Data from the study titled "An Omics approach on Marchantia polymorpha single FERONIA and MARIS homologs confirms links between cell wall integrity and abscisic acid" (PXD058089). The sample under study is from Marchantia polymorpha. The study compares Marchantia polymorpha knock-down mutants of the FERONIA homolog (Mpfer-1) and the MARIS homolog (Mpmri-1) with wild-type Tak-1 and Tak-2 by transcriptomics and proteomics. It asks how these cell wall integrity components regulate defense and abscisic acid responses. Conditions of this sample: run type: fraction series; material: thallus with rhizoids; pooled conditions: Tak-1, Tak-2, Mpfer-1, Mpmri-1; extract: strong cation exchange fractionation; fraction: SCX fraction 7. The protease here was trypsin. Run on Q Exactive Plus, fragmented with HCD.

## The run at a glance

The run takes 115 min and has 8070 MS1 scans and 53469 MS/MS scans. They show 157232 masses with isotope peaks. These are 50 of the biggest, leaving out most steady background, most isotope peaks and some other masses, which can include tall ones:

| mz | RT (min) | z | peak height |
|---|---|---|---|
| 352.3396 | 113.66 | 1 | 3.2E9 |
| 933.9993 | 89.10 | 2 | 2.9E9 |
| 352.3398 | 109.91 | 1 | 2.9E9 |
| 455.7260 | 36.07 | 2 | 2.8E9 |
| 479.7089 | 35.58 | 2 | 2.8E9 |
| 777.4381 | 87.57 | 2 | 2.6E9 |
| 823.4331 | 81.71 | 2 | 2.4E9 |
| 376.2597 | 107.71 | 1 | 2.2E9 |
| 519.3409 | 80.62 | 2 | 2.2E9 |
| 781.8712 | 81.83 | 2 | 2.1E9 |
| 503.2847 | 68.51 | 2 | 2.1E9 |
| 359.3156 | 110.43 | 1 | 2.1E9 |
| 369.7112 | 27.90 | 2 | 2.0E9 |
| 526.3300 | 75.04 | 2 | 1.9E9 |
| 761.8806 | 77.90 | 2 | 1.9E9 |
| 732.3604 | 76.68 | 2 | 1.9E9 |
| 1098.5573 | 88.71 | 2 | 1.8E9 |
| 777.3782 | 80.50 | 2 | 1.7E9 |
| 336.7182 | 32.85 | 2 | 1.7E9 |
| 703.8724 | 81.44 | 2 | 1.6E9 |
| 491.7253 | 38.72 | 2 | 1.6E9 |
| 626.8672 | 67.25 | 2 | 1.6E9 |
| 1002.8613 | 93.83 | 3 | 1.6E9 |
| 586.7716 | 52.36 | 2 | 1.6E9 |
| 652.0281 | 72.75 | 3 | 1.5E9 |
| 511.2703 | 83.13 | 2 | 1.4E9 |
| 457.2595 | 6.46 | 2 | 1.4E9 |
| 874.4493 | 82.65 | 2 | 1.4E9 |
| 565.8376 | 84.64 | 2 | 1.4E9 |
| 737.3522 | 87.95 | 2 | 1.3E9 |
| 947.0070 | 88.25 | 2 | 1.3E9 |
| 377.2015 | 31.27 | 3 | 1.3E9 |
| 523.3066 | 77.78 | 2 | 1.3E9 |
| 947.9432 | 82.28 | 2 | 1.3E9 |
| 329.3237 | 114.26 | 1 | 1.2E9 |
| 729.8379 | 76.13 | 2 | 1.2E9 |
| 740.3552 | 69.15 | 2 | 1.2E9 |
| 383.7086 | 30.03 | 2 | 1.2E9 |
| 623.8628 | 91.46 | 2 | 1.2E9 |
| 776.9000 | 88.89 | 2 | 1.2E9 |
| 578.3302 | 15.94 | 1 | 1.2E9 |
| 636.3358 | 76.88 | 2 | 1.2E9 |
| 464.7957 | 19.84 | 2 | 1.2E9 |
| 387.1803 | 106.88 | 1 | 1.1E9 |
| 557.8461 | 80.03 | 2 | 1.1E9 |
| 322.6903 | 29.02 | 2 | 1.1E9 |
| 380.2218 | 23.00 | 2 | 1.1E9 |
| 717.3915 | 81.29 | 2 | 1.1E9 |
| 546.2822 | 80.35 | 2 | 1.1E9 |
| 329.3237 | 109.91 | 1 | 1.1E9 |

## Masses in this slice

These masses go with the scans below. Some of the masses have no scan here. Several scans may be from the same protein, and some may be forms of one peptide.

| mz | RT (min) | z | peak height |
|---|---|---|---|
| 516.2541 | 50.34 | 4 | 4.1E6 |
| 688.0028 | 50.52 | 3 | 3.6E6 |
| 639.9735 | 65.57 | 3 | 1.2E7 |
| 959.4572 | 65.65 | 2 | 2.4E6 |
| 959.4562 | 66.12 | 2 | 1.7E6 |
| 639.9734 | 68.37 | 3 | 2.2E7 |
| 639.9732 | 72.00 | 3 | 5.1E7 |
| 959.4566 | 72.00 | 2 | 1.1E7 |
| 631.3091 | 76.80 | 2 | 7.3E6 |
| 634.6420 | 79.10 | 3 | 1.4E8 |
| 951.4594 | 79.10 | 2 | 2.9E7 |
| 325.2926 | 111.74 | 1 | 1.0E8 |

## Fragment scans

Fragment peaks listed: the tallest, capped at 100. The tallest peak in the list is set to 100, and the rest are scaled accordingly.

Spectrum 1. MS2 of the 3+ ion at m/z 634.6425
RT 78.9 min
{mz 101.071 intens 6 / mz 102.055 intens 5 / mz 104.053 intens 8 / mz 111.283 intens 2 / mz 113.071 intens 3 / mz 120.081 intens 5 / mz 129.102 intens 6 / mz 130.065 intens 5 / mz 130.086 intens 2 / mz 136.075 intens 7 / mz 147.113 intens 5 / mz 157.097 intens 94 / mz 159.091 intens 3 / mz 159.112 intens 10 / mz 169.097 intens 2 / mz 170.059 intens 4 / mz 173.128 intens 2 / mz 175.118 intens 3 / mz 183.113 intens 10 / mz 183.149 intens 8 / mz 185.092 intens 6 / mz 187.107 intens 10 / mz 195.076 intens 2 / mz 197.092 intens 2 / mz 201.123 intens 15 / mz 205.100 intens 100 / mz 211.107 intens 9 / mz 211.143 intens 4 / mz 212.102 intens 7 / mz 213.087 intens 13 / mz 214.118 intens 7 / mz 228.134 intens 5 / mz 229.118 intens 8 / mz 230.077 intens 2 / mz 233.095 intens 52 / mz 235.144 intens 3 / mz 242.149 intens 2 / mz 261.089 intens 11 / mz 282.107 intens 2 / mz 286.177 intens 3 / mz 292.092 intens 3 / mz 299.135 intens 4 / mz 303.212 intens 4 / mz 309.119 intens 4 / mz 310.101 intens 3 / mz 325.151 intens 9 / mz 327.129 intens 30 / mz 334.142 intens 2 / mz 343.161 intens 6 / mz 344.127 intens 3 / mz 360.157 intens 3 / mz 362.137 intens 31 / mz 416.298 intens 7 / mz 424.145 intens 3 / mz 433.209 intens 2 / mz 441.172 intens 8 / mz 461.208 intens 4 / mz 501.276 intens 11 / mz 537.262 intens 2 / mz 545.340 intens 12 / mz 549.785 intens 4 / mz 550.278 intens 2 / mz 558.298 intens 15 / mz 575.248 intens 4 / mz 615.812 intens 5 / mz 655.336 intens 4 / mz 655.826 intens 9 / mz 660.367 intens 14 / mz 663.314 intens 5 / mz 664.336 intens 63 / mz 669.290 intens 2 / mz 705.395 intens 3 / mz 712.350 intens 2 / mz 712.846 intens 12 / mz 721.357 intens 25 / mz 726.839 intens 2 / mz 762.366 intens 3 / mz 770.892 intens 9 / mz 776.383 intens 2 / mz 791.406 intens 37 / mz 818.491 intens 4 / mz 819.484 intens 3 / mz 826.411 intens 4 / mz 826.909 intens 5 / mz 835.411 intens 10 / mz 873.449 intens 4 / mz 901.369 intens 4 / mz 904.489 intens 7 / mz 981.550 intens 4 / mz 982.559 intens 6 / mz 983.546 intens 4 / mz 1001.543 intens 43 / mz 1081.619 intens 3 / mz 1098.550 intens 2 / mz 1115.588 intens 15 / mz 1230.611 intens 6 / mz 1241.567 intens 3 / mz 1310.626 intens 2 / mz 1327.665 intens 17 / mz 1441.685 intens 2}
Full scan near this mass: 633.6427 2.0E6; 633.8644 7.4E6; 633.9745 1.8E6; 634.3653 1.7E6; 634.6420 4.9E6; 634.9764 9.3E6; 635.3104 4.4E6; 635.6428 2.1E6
Call: TMEVNPDNPIMDELRK
Confidence: 0.99
Other contenders: none found
Source protein: Histidine kinase/HSP90-like ATPase domain-containing protein (AXG93_4689s1050, A0A176WK91)
Marked peaks:
205.10,a2
664.34,y11++
233.10,b2
1001.54,y8
791.41,y6
362.14,b3
327.13,int NPD
721.36,y12++
1327.67,y11
201.12,int EV-CO
558.30,y9++
1115.59,y9
660.37,y5
213.09,int PD
545.34,y4
712.85,y12-NH3++
261.09,int ME
501.28,y8++
835.41,y14++
325.15,int EVN-H2O
655.83,y11-NH3++
211.11,int EV-H2O
770.89,y13++
183.15,int PI-CO
441.17,int NPDN
104.05,imm. M
229.12,int EV
214.12,int VN
904.49,y7
416.30,y3
212.10,int NP
129.10,y1-H2O
343.16,int EVN
1230.61,y10
185.09,int PD-CO
826.91,y14-H2O++ M+1
102.06,imm. E
147.11,y1
615.81,y10++
901.37,b8
461.21,b4
826.41,y14-H2O++
549.79,y9-NH3++
211.14,int PI
655.34,y11-H2O++
303.21,y2
575.25,b5
344.13,b3-H2O
360.16,int MEV
1098.55,y9-NH3
712.35,y12-H2O++
130.09,y1-NH3
433.21,a4
537.26,int PDNPI
230.08,int DN
334.14,a3

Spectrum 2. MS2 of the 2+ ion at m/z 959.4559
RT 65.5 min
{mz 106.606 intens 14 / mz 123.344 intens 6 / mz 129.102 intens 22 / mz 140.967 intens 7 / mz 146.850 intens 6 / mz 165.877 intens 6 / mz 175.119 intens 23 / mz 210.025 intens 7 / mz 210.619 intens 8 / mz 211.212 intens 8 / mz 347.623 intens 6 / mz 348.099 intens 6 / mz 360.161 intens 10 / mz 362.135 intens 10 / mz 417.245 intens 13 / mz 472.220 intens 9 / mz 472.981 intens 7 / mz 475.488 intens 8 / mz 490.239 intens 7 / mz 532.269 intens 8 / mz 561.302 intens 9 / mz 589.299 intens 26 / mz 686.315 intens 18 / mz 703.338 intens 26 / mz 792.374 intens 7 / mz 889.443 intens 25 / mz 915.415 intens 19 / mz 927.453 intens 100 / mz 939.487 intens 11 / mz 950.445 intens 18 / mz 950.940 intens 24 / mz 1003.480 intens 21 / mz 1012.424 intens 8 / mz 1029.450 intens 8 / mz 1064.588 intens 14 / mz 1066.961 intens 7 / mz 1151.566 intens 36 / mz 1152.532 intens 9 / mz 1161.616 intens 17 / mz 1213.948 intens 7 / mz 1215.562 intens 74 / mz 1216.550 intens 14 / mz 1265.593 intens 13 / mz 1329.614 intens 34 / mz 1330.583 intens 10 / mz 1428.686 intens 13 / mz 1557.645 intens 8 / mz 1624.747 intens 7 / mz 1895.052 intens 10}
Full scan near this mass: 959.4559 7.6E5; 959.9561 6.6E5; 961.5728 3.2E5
Call: KTMEVNPDNPIM(ox)DELR
Confidence: 0.99
Other contenders: none found
Source protein: Histidine kinase/HSP90-like ATPase domain-containing protein (AXG93_4689s1050, A0A176WK91)
Marked peaks:
927.45,precursor-CH4SO++
1215.56,y10
1151.57,y10-CH4SO
1329.61,y11
589.30,b5
703.34,b6
889.44,y7
950.94,precursor-NH3++
175.12,y1
1003.48,y8
915.42,b8
950.45,precursor-H2O++
686.32,b6-NH3
1428.69,y12
417.25,y3
939.49,y8-CH4SO
362.14,int TME
561.30,a5
472.22,b4-H2O
1012.42,b9-NH3
1029.45,b9
532.27,y4
1624.75,y14-CH4SO
490.24,b4

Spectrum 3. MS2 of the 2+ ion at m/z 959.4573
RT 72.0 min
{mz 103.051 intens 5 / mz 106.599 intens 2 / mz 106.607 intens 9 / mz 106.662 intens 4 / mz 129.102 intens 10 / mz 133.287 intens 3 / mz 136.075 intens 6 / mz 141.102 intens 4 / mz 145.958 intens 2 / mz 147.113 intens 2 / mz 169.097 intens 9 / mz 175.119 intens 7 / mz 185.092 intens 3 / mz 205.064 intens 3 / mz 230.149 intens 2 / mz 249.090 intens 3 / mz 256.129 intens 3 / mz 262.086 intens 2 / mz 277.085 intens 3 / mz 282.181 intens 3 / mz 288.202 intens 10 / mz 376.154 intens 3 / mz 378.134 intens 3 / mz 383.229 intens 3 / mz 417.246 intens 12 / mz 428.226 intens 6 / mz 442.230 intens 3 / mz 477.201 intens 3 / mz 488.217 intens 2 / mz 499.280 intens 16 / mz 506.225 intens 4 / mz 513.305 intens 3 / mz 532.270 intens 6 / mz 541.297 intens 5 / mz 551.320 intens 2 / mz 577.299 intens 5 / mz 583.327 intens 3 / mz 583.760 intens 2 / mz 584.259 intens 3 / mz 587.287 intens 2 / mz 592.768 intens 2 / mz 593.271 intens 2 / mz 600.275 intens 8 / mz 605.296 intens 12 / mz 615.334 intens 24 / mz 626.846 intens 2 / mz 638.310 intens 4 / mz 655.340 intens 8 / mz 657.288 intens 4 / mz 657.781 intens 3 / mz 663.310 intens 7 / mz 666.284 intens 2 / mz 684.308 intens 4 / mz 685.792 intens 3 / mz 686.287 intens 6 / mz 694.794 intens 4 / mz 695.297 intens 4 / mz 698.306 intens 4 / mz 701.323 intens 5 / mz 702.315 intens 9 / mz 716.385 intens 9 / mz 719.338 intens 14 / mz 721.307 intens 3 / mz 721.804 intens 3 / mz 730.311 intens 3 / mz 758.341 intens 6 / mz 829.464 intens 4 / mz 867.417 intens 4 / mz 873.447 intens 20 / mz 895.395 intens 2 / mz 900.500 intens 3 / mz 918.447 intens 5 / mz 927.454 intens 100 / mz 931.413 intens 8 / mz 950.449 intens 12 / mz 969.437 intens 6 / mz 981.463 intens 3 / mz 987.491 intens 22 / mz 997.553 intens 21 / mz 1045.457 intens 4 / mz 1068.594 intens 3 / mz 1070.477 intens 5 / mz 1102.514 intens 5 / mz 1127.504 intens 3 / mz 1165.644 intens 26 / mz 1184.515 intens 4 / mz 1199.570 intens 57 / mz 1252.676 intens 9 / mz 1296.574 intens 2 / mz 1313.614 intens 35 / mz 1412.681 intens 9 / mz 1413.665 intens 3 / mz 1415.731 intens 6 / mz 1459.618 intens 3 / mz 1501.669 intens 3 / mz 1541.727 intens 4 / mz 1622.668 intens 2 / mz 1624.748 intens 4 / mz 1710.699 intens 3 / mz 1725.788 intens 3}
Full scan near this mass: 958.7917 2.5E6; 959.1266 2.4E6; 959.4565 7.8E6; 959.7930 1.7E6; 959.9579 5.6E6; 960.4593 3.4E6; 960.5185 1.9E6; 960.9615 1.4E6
Same precursor as scan 2, but 6 min later. A modification may sit on another residue here, which would move the fragments between the two sites. The peaks in common include scan 2's y1, y3 and y4.
Call: KTM(ox)EVNPDNPIMDELR
Confidence: 0.99
Other contenders: none found
Source protein: Histidine kinase/HSP90-like ATPase domain-containing protein (AXG93_4689s1050, A0A176WK91)
Marked peaks:
927.45,precursor-CH4SO++
1199.57,y10
1313.61,y11
987.49,y8
873.45,y7
719.34,b6
605.30,b5
417.25,y3
950.45,precursor-H2O++
288.20,y2
702.32,b6-NH3
1412.68,y12
655.34,b6-CH4SO
931.41,b8
175.12,y1
663.31,y5
532.27,y4
1102.51,y9
541.30,b5-CH4SO
577.30,a5
701.32,b6-H2O
1045.46,b9
506.23,b4
867.42,b8-CH4SO
1541.73,y13
378.13,int TM(ox)E
477.20,int TM(ox)EV
1501.67,b13
376.15,int M(ox)EV
981.46,b9-CH4SO
1725.79,b15-H2O
442.23,b4-CH4SO
230.15,b2
587.29,b5-H2O
1296.57,y11-NH3
895.40,y15++
488.22,b4-H2O

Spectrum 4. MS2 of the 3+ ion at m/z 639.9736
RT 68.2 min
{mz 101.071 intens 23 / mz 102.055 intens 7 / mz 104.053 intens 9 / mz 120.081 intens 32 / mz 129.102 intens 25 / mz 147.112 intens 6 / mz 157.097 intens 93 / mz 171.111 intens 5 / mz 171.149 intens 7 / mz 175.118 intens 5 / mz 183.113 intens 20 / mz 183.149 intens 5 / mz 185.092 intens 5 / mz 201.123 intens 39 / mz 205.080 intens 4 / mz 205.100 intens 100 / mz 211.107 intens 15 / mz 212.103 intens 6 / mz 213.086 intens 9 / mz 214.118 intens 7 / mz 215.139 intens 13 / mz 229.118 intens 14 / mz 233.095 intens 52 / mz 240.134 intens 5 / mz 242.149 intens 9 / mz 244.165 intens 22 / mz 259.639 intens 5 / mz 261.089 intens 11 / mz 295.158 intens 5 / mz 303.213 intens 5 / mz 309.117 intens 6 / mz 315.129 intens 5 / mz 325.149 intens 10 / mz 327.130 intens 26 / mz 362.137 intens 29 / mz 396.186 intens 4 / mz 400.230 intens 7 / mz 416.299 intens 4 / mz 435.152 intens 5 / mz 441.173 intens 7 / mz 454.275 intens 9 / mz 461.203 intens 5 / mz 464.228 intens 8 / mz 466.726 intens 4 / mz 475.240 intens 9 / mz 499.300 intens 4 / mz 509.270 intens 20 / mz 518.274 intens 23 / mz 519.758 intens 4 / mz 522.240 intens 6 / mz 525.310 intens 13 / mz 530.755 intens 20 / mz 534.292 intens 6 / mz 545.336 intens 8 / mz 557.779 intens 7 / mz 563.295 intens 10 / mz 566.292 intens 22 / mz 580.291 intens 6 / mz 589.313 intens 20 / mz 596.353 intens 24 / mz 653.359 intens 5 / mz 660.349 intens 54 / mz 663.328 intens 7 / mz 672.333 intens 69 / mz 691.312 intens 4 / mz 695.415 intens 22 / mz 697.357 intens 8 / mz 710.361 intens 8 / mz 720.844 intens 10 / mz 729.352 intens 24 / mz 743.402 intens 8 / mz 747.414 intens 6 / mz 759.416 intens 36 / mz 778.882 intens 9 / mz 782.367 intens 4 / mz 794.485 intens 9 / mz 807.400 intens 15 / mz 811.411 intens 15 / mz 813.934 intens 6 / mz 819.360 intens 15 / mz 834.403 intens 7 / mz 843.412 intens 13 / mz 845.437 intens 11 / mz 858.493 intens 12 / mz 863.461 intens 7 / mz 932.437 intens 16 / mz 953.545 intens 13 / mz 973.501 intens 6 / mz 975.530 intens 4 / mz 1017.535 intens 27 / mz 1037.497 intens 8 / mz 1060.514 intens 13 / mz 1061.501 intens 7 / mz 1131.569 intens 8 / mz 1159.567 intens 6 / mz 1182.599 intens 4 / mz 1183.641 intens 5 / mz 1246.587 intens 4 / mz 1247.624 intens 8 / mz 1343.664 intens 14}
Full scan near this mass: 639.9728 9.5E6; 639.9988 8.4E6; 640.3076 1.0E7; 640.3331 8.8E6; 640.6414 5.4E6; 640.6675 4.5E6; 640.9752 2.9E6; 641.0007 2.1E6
Relative to scan 1, this peptide measures about 15.99 Da heavier. Shared peaks include that scan's b2, b3, b4, y1, y2, y3 and y4. Shifted by that mass, divided by the ion's charge: scan 1's y6 to 807.40, y8 to 1017.54, y8++ to 509.27, y9 to 1131.57, y9++ to 566.29.
Call: TMEVNPDNPIM(ox)DELRK
Confidence: 0.99
Other contenders: none found
Source protein: Histidine kinase/HSP90-like ATPase domain-containing protein (AXG93_4689s1050, A0A176WK91)
Marked peaks:
205.10,a2
672.33,y11++
233.10,b2
362.14,b3
1017.54,y8
327.13,int NPD
129.10,y1-H2O
729.35,y12++
566.29,y9++
509.27,y8++
807.40,y6
1343.66,y11
843.41,y14++
720.84,y12-NH3++
778.88,y13++
104.05,imm. M
743.40,y6-CH4SO
1131.57,y9
545.34,y4
697.36,y12-CH4SO++
663.33,y11-H2O++
557.78,y9-NH3++
102.06,imm. E
834.40,y14-H2O++
441.17,int NPDN
147.11,y1
534.29,y9-CH4SO++
303.21,y2
461.20,b4
1182.60,y10-CH4SO
416.30,y3
Likely co-fragmented peptide: EVGAGEKPLPETFVAM(ox)AR/3 at m/z 640.00, with y1 175.12, b2 229.12, y4 464.23, y5 563.30, y6 710.36, y7 811.41, y9 1037.50

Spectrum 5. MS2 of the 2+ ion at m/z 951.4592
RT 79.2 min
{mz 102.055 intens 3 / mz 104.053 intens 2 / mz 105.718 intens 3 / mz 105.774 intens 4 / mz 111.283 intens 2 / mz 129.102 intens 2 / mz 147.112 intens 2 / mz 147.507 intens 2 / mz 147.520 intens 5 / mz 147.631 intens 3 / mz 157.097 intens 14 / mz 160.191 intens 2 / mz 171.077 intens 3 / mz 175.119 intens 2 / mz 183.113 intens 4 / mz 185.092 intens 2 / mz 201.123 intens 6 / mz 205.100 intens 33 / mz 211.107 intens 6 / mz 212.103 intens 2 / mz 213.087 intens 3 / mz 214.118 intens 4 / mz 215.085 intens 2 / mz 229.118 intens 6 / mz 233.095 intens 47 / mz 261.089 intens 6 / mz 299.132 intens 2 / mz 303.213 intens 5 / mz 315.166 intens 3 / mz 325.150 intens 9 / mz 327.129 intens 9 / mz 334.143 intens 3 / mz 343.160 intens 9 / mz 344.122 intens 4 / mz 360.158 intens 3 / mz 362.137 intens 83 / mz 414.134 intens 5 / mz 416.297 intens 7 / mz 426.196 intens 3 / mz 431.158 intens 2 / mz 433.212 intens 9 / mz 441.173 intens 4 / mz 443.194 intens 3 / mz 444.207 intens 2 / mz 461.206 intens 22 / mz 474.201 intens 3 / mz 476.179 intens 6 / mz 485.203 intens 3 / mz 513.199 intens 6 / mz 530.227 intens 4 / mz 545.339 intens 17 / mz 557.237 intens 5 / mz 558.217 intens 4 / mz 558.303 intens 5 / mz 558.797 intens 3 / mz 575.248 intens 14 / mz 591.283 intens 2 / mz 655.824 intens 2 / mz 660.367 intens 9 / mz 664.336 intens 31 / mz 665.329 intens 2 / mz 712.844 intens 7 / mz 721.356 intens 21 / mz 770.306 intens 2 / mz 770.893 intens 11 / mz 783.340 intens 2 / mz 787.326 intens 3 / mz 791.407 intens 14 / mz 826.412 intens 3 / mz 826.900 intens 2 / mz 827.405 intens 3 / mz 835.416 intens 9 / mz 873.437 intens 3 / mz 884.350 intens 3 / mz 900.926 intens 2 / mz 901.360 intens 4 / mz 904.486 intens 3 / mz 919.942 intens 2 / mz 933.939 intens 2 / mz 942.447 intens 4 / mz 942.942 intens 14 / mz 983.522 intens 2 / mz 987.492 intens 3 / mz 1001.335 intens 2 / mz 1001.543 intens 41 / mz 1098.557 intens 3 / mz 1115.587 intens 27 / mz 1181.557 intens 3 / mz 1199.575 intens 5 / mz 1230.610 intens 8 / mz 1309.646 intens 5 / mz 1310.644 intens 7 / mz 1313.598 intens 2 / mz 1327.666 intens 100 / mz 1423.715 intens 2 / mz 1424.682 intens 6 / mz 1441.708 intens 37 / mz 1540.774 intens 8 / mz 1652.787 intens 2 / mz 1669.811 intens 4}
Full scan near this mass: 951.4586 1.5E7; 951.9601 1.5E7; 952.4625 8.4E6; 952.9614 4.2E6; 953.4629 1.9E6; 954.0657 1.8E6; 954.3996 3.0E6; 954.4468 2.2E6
Same neutral mass as scan 1, in a different charge state and at about the same time. Recurring here: that scan's y8, y9, y10, y11, y11++, y12++, y13++ and y14++.
Call: TMEVNPDNPIMDELRK
Confidence: 0.99
Other contenders: none found
Source protein: Histidine kinase/HSP90-like ATPase domain-containing protein (AXG93_4689s1050, A0A176WK91)
Marked peaks:
1327.67,y11
362.14,b3
233.10,b2
1001.54,y8
1441.71,y12
205.10,a2
664.34,y11++
1115.59,y9
461.21,b4
721.36,y12++
545.34,y4
575.25,b5
942.94,precursor-NH3++
791.41,y6
770.89,y13++
660.37,y5
835.42,y14++
327.13,int NPD
325.15,int EVN-H2O
343.16,int EVN
433.21,a4
1230.61,y10
1540.77,y13
416.30,y3
1310.64,y11-NH3
712.84,y12-NH3++
1424.68,y12-NH3
201.12,int EV-CO
229.12,int EV
261.09,int ME
211.11,int EV-H2O
557.24,b5-H2O
303.21,y2
1309.65,y11-H2O
558.22,b5-NH3
1669.81,y14
214.12,int VN
942.45,precursor-H2O++
441.17,int NPDN
443.19,b4-H2O
1098.56,y9-NH3
426.20,int VNPD
826.41,y14-H2O++
102.06,imm. E
884.35,b8-NH3
334.14,a3
787.33,b7
827.41,y14-NH3++ M+1
213.09,int PD
904.49,y7
360.16,int MEV
474.20,int MEVN
655.82,y11-NH3++
826.90,y14-NH3++
147.11,y1
129.10,y1-H2O
185.09,int PD-CO
900.93,y15++
104.05,imm. M
212.10,int NP
770.31,b7-NH3
1652.79,y14-NH3
215.09,b2-H2O

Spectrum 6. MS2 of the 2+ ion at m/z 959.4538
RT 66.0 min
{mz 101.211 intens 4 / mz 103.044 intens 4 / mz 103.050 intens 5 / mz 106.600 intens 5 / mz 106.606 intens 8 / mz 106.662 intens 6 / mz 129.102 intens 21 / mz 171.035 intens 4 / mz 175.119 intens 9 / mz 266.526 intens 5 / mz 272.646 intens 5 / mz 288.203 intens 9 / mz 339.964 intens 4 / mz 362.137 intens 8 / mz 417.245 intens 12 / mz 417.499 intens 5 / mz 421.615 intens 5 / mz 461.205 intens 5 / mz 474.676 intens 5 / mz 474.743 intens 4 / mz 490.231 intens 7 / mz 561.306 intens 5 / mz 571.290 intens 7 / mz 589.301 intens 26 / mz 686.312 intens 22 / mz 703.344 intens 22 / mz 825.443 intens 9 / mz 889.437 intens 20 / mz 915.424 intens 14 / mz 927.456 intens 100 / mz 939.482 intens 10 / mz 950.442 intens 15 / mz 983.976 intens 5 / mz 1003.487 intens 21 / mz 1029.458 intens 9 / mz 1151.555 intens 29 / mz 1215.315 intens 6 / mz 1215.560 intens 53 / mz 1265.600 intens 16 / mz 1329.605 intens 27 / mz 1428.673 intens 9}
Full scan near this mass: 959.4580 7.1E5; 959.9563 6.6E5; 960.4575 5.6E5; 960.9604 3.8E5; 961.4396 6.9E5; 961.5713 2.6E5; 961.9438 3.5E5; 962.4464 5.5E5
Same precursor as scan 2. The peaks in common include scan 2's b9, y1, y3, y7, y8, y10, y11 and y12.
Call: KTMEVNPDNPIM(ox)DELR
Confidence: 0.99
Other contenders: none found
Source protein: Histidine kinase/HSP90-like ATPase domain-containing protein (AXG93_4689s1050, A0A176WK91)
Marked peaks:
927.46,precursor-CH4SO++
1215.56,y10
1329.61,y11
589.30,b5
703.34,b6
686.31,b6-NH3
1003.49,y8
889.44,y7
950.44,precursor-H2O++
915.42,b8
417.25,y3
939.48,y8-CH4SO
288.20,y2
1428.67,y12
825.44,y7-CH4SO
1029.46,b9
175.12,y1
362.14,int TME
571.29,b5-H2O
490.23,b4
561.31,a5
461.21,int TMEV

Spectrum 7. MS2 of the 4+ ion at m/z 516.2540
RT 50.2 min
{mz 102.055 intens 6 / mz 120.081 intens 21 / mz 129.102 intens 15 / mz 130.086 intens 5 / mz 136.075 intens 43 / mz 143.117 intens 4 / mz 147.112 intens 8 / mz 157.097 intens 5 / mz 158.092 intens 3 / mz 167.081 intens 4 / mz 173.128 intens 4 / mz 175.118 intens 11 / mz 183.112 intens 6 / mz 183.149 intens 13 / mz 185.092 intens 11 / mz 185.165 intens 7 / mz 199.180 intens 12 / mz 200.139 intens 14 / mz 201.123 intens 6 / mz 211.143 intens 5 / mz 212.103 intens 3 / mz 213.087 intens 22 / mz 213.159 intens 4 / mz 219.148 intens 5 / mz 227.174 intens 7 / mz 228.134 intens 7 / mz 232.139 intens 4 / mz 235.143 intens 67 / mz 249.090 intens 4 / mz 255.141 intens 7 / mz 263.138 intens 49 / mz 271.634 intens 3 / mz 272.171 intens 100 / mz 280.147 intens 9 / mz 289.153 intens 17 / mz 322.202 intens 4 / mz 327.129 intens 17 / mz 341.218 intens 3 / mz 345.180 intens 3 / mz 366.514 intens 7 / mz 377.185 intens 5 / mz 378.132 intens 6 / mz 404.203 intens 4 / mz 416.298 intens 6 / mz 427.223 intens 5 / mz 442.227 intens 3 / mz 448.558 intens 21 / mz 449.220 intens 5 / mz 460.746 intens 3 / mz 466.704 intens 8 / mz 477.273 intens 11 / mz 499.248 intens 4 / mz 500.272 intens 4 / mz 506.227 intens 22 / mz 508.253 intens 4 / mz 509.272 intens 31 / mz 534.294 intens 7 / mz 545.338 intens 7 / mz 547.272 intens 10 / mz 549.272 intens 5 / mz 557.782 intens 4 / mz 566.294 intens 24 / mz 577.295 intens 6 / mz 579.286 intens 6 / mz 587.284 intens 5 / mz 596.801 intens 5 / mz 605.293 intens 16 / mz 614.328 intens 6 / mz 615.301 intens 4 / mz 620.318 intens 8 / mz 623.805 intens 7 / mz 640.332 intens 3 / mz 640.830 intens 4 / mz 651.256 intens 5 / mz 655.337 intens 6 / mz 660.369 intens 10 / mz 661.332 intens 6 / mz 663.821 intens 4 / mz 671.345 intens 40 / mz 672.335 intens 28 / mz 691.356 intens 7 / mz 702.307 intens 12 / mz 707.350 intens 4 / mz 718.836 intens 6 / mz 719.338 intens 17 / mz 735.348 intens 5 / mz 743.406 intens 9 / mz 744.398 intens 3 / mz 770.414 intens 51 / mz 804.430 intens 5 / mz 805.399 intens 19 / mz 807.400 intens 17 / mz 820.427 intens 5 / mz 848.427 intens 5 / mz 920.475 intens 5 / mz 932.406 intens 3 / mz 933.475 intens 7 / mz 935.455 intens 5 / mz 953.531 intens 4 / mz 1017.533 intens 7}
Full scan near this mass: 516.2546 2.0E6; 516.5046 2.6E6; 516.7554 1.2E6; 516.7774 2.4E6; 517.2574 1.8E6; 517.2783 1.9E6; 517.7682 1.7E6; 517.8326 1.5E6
Relative to scan 3, the neutral mass is about 144.09 Da heavier. Shared peaks include that scan's b4, b5 and b6. Moved by the same mass: that scan's y5 to 807.40 (y6 here), y7 to 1017.53 (y8 here).
Call: KTM(ox)EVNPDNPIM(ox)DELRK
Confidence: 0.99
Other contenders: none found
Source protein: Histidine kinase/HSP90-like ATPase domain-containing protein (AXG93_4689s1050, A0A176WK91)
Marked peaks:
509.27,y8++
672.34,y11++
566.29,y9++
506.23,b4
448.56,y11+++
719.34,b6
327.13,int NPD
807.40,y6
605.29,b5
129.10,y1-H2O
200.14,y3-NH3++
702.31,b6-NH3
477.27,y8-CH4SO++
660.37,y5
743.41,y6-CH4SO
147.11,y1
1017.53,y8
623.81,y10++
545.34,y4
534.29,y9-CH4SO++
416.30,y3
655.34,b6-CH4SO
102.06,imm. E
378.13,int TM(ox)E
130.09,y1-NH3
587.28,b5-H2O
377.19,b3
920.48,y7
640.83,y11-CH4SO++ M+1
404.20,y6++
663.82,y11-NH3++
615.30,y10-NH3++
557.78,y9-NH3++
500.27,y8-H2O++
640.33,y11-CH4SO++
460.75,y7++
442.23,b4-CH4SO
Likely co-fragmented peptide: VYVGNLDPR/2 at m/z 516.78, with y1 175.12, b2 263.14, y2 272.17, y5 614.33, y6 671.35, y7 770.41, y8 933.48

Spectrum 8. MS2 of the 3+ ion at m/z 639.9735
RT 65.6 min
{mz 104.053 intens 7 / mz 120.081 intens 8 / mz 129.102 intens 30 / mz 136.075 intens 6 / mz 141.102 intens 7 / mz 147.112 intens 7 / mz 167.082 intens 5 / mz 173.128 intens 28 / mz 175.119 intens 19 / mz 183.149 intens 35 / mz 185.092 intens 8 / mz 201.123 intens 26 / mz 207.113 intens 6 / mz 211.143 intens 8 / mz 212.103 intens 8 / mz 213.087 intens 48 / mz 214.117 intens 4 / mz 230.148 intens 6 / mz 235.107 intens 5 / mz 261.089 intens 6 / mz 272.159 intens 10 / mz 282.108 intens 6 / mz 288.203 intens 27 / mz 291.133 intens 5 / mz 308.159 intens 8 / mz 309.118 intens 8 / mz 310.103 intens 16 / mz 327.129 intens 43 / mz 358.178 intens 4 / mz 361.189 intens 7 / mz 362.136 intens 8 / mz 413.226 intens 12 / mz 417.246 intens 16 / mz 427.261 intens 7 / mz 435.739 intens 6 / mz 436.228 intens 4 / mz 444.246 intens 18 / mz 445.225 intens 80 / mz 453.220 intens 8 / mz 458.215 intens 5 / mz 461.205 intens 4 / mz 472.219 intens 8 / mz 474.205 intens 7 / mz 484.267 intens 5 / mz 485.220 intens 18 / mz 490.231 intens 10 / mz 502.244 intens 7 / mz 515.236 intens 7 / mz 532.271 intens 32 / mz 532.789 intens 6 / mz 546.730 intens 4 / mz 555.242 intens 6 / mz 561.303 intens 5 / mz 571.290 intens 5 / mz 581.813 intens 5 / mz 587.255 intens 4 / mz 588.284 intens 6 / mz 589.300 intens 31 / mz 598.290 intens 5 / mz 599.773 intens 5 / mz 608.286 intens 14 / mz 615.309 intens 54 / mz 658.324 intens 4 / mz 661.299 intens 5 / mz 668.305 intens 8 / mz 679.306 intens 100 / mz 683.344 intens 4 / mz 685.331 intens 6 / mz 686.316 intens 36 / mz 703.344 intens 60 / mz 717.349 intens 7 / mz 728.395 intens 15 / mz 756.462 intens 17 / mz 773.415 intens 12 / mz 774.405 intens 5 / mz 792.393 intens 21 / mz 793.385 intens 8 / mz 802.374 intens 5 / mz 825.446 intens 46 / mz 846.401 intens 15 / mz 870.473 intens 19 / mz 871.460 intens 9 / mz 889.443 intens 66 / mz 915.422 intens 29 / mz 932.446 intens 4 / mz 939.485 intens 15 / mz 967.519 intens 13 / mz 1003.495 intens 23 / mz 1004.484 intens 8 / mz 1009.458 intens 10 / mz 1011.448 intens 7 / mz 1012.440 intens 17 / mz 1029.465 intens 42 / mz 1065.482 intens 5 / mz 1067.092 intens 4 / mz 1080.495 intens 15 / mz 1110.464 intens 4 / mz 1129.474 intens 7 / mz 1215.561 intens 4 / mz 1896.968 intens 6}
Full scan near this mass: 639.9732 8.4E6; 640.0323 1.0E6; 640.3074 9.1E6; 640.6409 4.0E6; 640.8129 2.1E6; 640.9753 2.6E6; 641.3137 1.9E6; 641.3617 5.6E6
Same neutral mass as scan 3, in a different charge state, but 6 min earlier. A modification may sit on another residue here, which would move the fragments between the two sites. Shared peaks include that scan's b2, y1, y2, y3 and y4.
Call: KTMEVNPDNPIM(ox)DELR
Confidence: 0.99
Other contenders: none found
Source protein: Histidine kinase/HSP90-like ATPase domain-containing protein (AXG93_4689s1050, A0A176WK91)
Marked peaks:
679.31,y5
445.23,y7++
889.44,y7
703.34,b6
615.31,y5-CH4SO
213.09,int PD
825.45,y7-CH4SO
327.13,int NPD
1029.47,b9
686.32,b6-NH3
183.15,int PI-CO
532.27,y4
589.30,b5
915.42,b8
288.20,y2
1003.50,y8
792.39,y6
175.12,y1
1012.44,b9-NH3
417.25,y3
939.49,y8-CH4SO
728.40,y6-CH4SO
608.29,y10++
413.23,y7-CH4SO++
490.23,b4
185.09,int PD-CO
211.14,int PI
472.22,b4-H2O
212.10,int NP
362.14,int TME
1011.45,b9-H2O
361.19,b3
502.24,y8++
515.24,b9++
104.05,imm. M
230.15,b2
685.33,b6-H2O
261.09,int ME
571.29,b5-H2O
661.30,y5-H2O
561.30,a5
599.77,y10-NH3++
458.22,b8++
461.21,int TMEV
214.12,int VN
1215.56,y10
358.18,int PIM(ox)

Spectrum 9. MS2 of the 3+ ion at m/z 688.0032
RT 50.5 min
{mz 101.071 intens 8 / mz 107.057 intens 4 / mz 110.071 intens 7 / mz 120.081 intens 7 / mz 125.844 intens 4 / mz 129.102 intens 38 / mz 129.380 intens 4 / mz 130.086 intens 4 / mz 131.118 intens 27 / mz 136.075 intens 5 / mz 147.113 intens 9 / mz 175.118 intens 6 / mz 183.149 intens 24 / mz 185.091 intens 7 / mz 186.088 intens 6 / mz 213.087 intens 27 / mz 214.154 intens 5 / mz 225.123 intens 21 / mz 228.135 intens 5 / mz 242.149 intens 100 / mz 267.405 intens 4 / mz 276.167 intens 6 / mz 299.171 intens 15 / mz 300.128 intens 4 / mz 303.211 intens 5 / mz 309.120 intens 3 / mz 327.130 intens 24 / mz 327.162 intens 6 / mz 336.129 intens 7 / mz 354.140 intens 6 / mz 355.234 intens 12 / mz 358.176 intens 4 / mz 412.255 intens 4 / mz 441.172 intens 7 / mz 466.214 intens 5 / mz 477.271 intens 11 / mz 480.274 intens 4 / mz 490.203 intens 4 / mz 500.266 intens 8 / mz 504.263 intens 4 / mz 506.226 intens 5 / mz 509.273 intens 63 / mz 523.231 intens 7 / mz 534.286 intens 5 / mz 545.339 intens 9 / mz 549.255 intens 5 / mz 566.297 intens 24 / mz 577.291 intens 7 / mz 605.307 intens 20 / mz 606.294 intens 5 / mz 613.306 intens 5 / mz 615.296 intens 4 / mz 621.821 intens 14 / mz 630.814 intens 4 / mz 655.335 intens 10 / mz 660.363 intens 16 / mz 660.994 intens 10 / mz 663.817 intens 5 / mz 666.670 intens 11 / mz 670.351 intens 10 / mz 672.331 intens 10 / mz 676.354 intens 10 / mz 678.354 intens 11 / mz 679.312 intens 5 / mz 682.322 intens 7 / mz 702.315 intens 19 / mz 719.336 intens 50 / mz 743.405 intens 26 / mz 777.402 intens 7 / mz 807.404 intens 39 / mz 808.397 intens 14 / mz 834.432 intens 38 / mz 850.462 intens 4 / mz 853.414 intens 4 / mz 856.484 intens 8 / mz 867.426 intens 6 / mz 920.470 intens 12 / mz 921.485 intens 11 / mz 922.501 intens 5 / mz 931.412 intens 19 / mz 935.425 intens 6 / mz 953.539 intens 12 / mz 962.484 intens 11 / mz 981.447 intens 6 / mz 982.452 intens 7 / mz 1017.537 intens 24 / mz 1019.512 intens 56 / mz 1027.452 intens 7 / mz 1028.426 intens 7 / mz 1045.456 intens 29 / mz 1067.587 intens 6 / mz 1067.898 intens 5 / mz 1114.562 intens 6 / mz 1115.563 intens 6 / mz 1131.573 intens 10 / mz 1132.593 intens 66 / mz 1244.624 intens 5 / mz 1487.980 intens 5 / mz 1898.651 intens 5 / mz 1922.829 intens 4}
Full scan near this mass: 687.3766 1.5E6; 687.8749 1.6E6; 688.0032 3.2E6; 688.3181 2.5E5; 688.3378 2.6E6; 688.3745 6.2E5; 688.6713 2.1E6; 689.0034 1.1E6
Same neutral mass as scan 7, at another charge and at about the same time. Recurring here: that scan's y4, y5, y6, y7, y8, y8++, y9++ and y11++.
Call: KTM(ox)EVNPDNPIM(ox)DELRK
Confidence: 0.99
Other contenders: none found
Source protein: Histidine kinase/HSP90-like ATPase domain-containing protein (AXG93_4689s1050, A0A176WK91)
Marked peaks:
509.27,y8++
719.34,b6
807.40,y6
129.10,y1-H2O
1045.46,b9
743.41,y6-CH4SO
1017.54,y8
327.13,int NPD
566.30,y9++
605.31,b5
931.41,b8
702.32,b6-NH3
660.36,y5
920.47,y7
953.54,y8-CH4SO
477.27,y8-CH4SO++
666.67,precursor-CH4SO+++
655.34,b6-CH4SO
1131.57,y9
672.33,y11++
545.34,y4
147.11,y1
856.48,y7-CH4SO
500.27,y8-H2O++
523.23,b9++
682.32,precursor-NH3+++
1028.43,b9-NH3
441.17,int NPDN
1027.45,b9-H2O
1115.56,y9-NH3 M+1
1114.56,y9-NH3
1067.59,y9-CH4SO
466.21,b8++
303.21,y2
506.23,b4
663.82,y11-NH3++
358.18,int PIM(ox)
130.09,y1-NH3
615.30,y10-NH3++
Likely co-fragmented peptide: IQLGQGTATEVTR/2 at m/z 687.37, with y1 175.12, b2 242.15, y2 276.17, b3 355.23, b4 412.26, y7 777.40, y8 834.43, y9 962.48, y10 1019.51, y11 1132.59

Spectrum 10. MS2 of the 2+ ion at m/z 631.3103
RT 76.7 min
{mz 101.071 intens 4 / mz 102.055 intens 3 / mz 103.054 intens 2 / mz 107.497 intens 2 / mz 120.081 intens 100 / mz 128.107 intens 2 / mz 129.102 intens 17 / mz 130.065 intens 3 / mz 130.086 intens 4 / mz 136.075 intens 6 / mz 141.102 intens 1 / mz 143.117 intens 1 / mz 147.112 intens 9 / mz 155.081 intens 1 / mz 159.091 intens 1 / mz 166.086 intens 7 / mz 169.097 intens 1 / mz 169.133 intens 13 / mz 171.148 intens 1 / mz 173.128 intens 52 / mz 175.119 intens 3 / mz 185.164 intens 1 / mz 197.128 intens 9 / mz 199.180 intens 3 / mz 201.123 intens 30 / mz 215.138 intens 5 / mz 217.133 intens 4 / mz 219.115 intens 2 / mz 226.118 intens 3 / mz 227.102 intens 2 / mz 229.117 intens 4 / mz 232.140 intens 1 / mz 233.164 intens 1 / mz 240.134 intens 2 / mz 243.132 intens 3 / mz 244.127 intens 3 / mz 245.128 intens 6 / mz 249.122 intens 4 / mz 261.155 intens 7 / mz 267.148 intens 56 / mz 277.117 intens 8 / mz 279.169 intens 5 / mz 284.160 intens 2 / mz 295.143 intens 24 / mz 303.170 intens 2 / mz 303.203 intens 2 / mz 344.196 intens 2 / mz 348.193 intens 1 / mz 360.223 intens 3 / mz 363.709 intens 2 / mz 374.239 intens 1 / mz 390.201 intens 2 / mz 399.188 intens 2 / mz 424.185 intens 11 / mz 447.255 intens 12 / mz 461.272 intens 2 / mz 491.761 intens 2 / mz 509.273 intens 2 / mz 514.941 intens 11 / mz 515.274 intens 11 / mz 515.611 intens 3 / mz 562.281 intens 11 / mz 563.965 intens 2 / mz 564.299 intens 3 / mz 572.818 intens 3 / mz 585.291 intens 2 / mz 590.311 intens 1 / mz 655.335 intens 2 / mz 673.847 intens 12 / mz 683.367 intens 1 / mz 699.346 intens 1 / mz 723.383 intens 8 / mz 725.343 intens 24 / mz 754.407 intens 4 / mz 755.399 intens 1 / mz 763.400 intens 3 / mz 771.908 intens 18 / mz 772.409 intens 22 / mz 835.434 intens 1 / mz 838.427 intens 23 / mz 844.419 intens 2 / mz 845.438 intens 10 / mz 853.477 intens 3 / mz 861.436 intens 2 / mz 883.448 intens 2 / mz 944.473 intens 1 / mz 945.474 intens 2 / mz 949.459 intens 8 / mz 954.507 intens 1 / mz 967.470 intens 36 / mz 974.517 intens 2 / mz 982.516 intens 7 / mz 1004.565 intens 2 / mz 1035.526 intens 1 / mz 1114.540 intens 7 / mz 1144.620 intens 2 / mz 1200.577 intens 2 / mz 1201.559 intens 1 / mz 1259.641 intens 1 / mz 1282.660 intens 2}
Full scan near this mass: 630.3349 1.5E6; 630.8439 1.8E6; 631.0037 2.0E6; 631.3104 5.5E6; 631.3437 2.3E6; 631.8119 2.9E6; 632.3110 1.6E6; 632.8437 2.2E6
Call: FFELYDSGGVK
Confidence: 0.99
Other contenders: none found
Source protein: peptidylprolyl isomerase (AXG93_4448s1160, A0A176VEE1)
Marked peaks:
120.08,imm. F
267.15,a2
967.47,y9
725.34,y7
295.14,b2
838.43,y8
129.10,y1-H2O
447.26,y5
424.19,b3
562.28,y6
147.11,y1
277.12,int FE
949.46,y9-H2O
1114.54,y10
136.08,imm. Y
215.14,int EL-CO
130.09,y1-NH3
249.12,int FE-CO
360.22,y4
102.06,imm. E
243.13,int EL
390.20,int FEL
303.20,y3
Likely co-fragmented peptide: TVFPVSDAVIRDESLNK/3 at m/z 630.67, with b2 201.12, y2 261.16, b3 348.19, y3 374.24, y4 461.27, y5 590.31, y7 861.44, y8 974.52

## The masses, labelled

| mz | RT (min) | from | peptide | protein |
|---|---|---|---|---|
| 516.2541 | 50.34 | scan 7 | KTM(ox)EVNPDNPIM(ox)DELRK | Histidine kinase/HSP90-like ATPase domain-containing protein (A0A176WK91) |
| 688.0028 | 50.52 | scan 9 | KTM(ox)EVNPDNPIM(ox)DELRK | Histidine kinase/HSP90-like ATPase domain-containing protein (A0A176WK91) |
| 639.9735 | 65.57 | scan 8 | KTMEVNPDNPIM(ox)DELR | Histidine kinase/HSP90-like ATPase domain-containing protein (A0A176WK91) |
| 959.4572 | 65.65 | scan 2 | KTMEVNPDNPIM(ox)DELR | Histidine kinase/HSP90-like ATPase domain-containing protein (A0A176WK91) |
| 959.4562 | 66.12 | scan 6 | KTMEVNPDNPIM(ox)DELR | Histidine kinase/HSP90-like ATPase domain-containing protein (A0A176WK91) |
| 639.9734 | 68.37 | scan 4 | TMEVNPDNPIM(ox)DELRK | Histidine kinase/HSP90-like ATPase domain-containing protein (A0A176WK91) |
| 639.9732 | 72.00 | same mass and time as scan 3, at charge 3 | KTM(ox)EVNPDNPIMDELR | Histidine kinase/HSP90-like ATPase domain-containing protein (A0A176WK91) |
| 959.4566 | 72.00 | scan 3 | KTM(ox)EVNPDNPIMDELR | Histidine kinase/HSP90-like ATPase domain-containing protein (A0A176WK91) |
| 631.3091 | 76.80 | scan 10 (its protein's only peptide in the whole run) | FFELYDSGGVK | peptidylprolyl isomerase (A0A176VEE1) (rests on one peptide) |
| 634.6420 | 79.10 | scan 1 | TMEVNPDNPIMDELRK | Histidine kinase/HSP90-like ATPase domain-containing protein (A0A176WK91) |
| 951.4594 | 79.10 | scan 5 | TMEVNPDNPIMDELRK | Histidine kinase/HSP90-like ATPase domain-containing protein (A0A176WK91) |
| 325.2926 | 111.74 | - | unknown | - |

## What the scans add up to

- Scans 1, 2, 3, 4, 5, 6, 7, 8 and 9: 3 peptides of Histidine kinase/HSP90-like ATPase domain-containing protein (AXG93_4689s1050, A0A176WK91). These scans cover residues 607-623 of its 703 residues.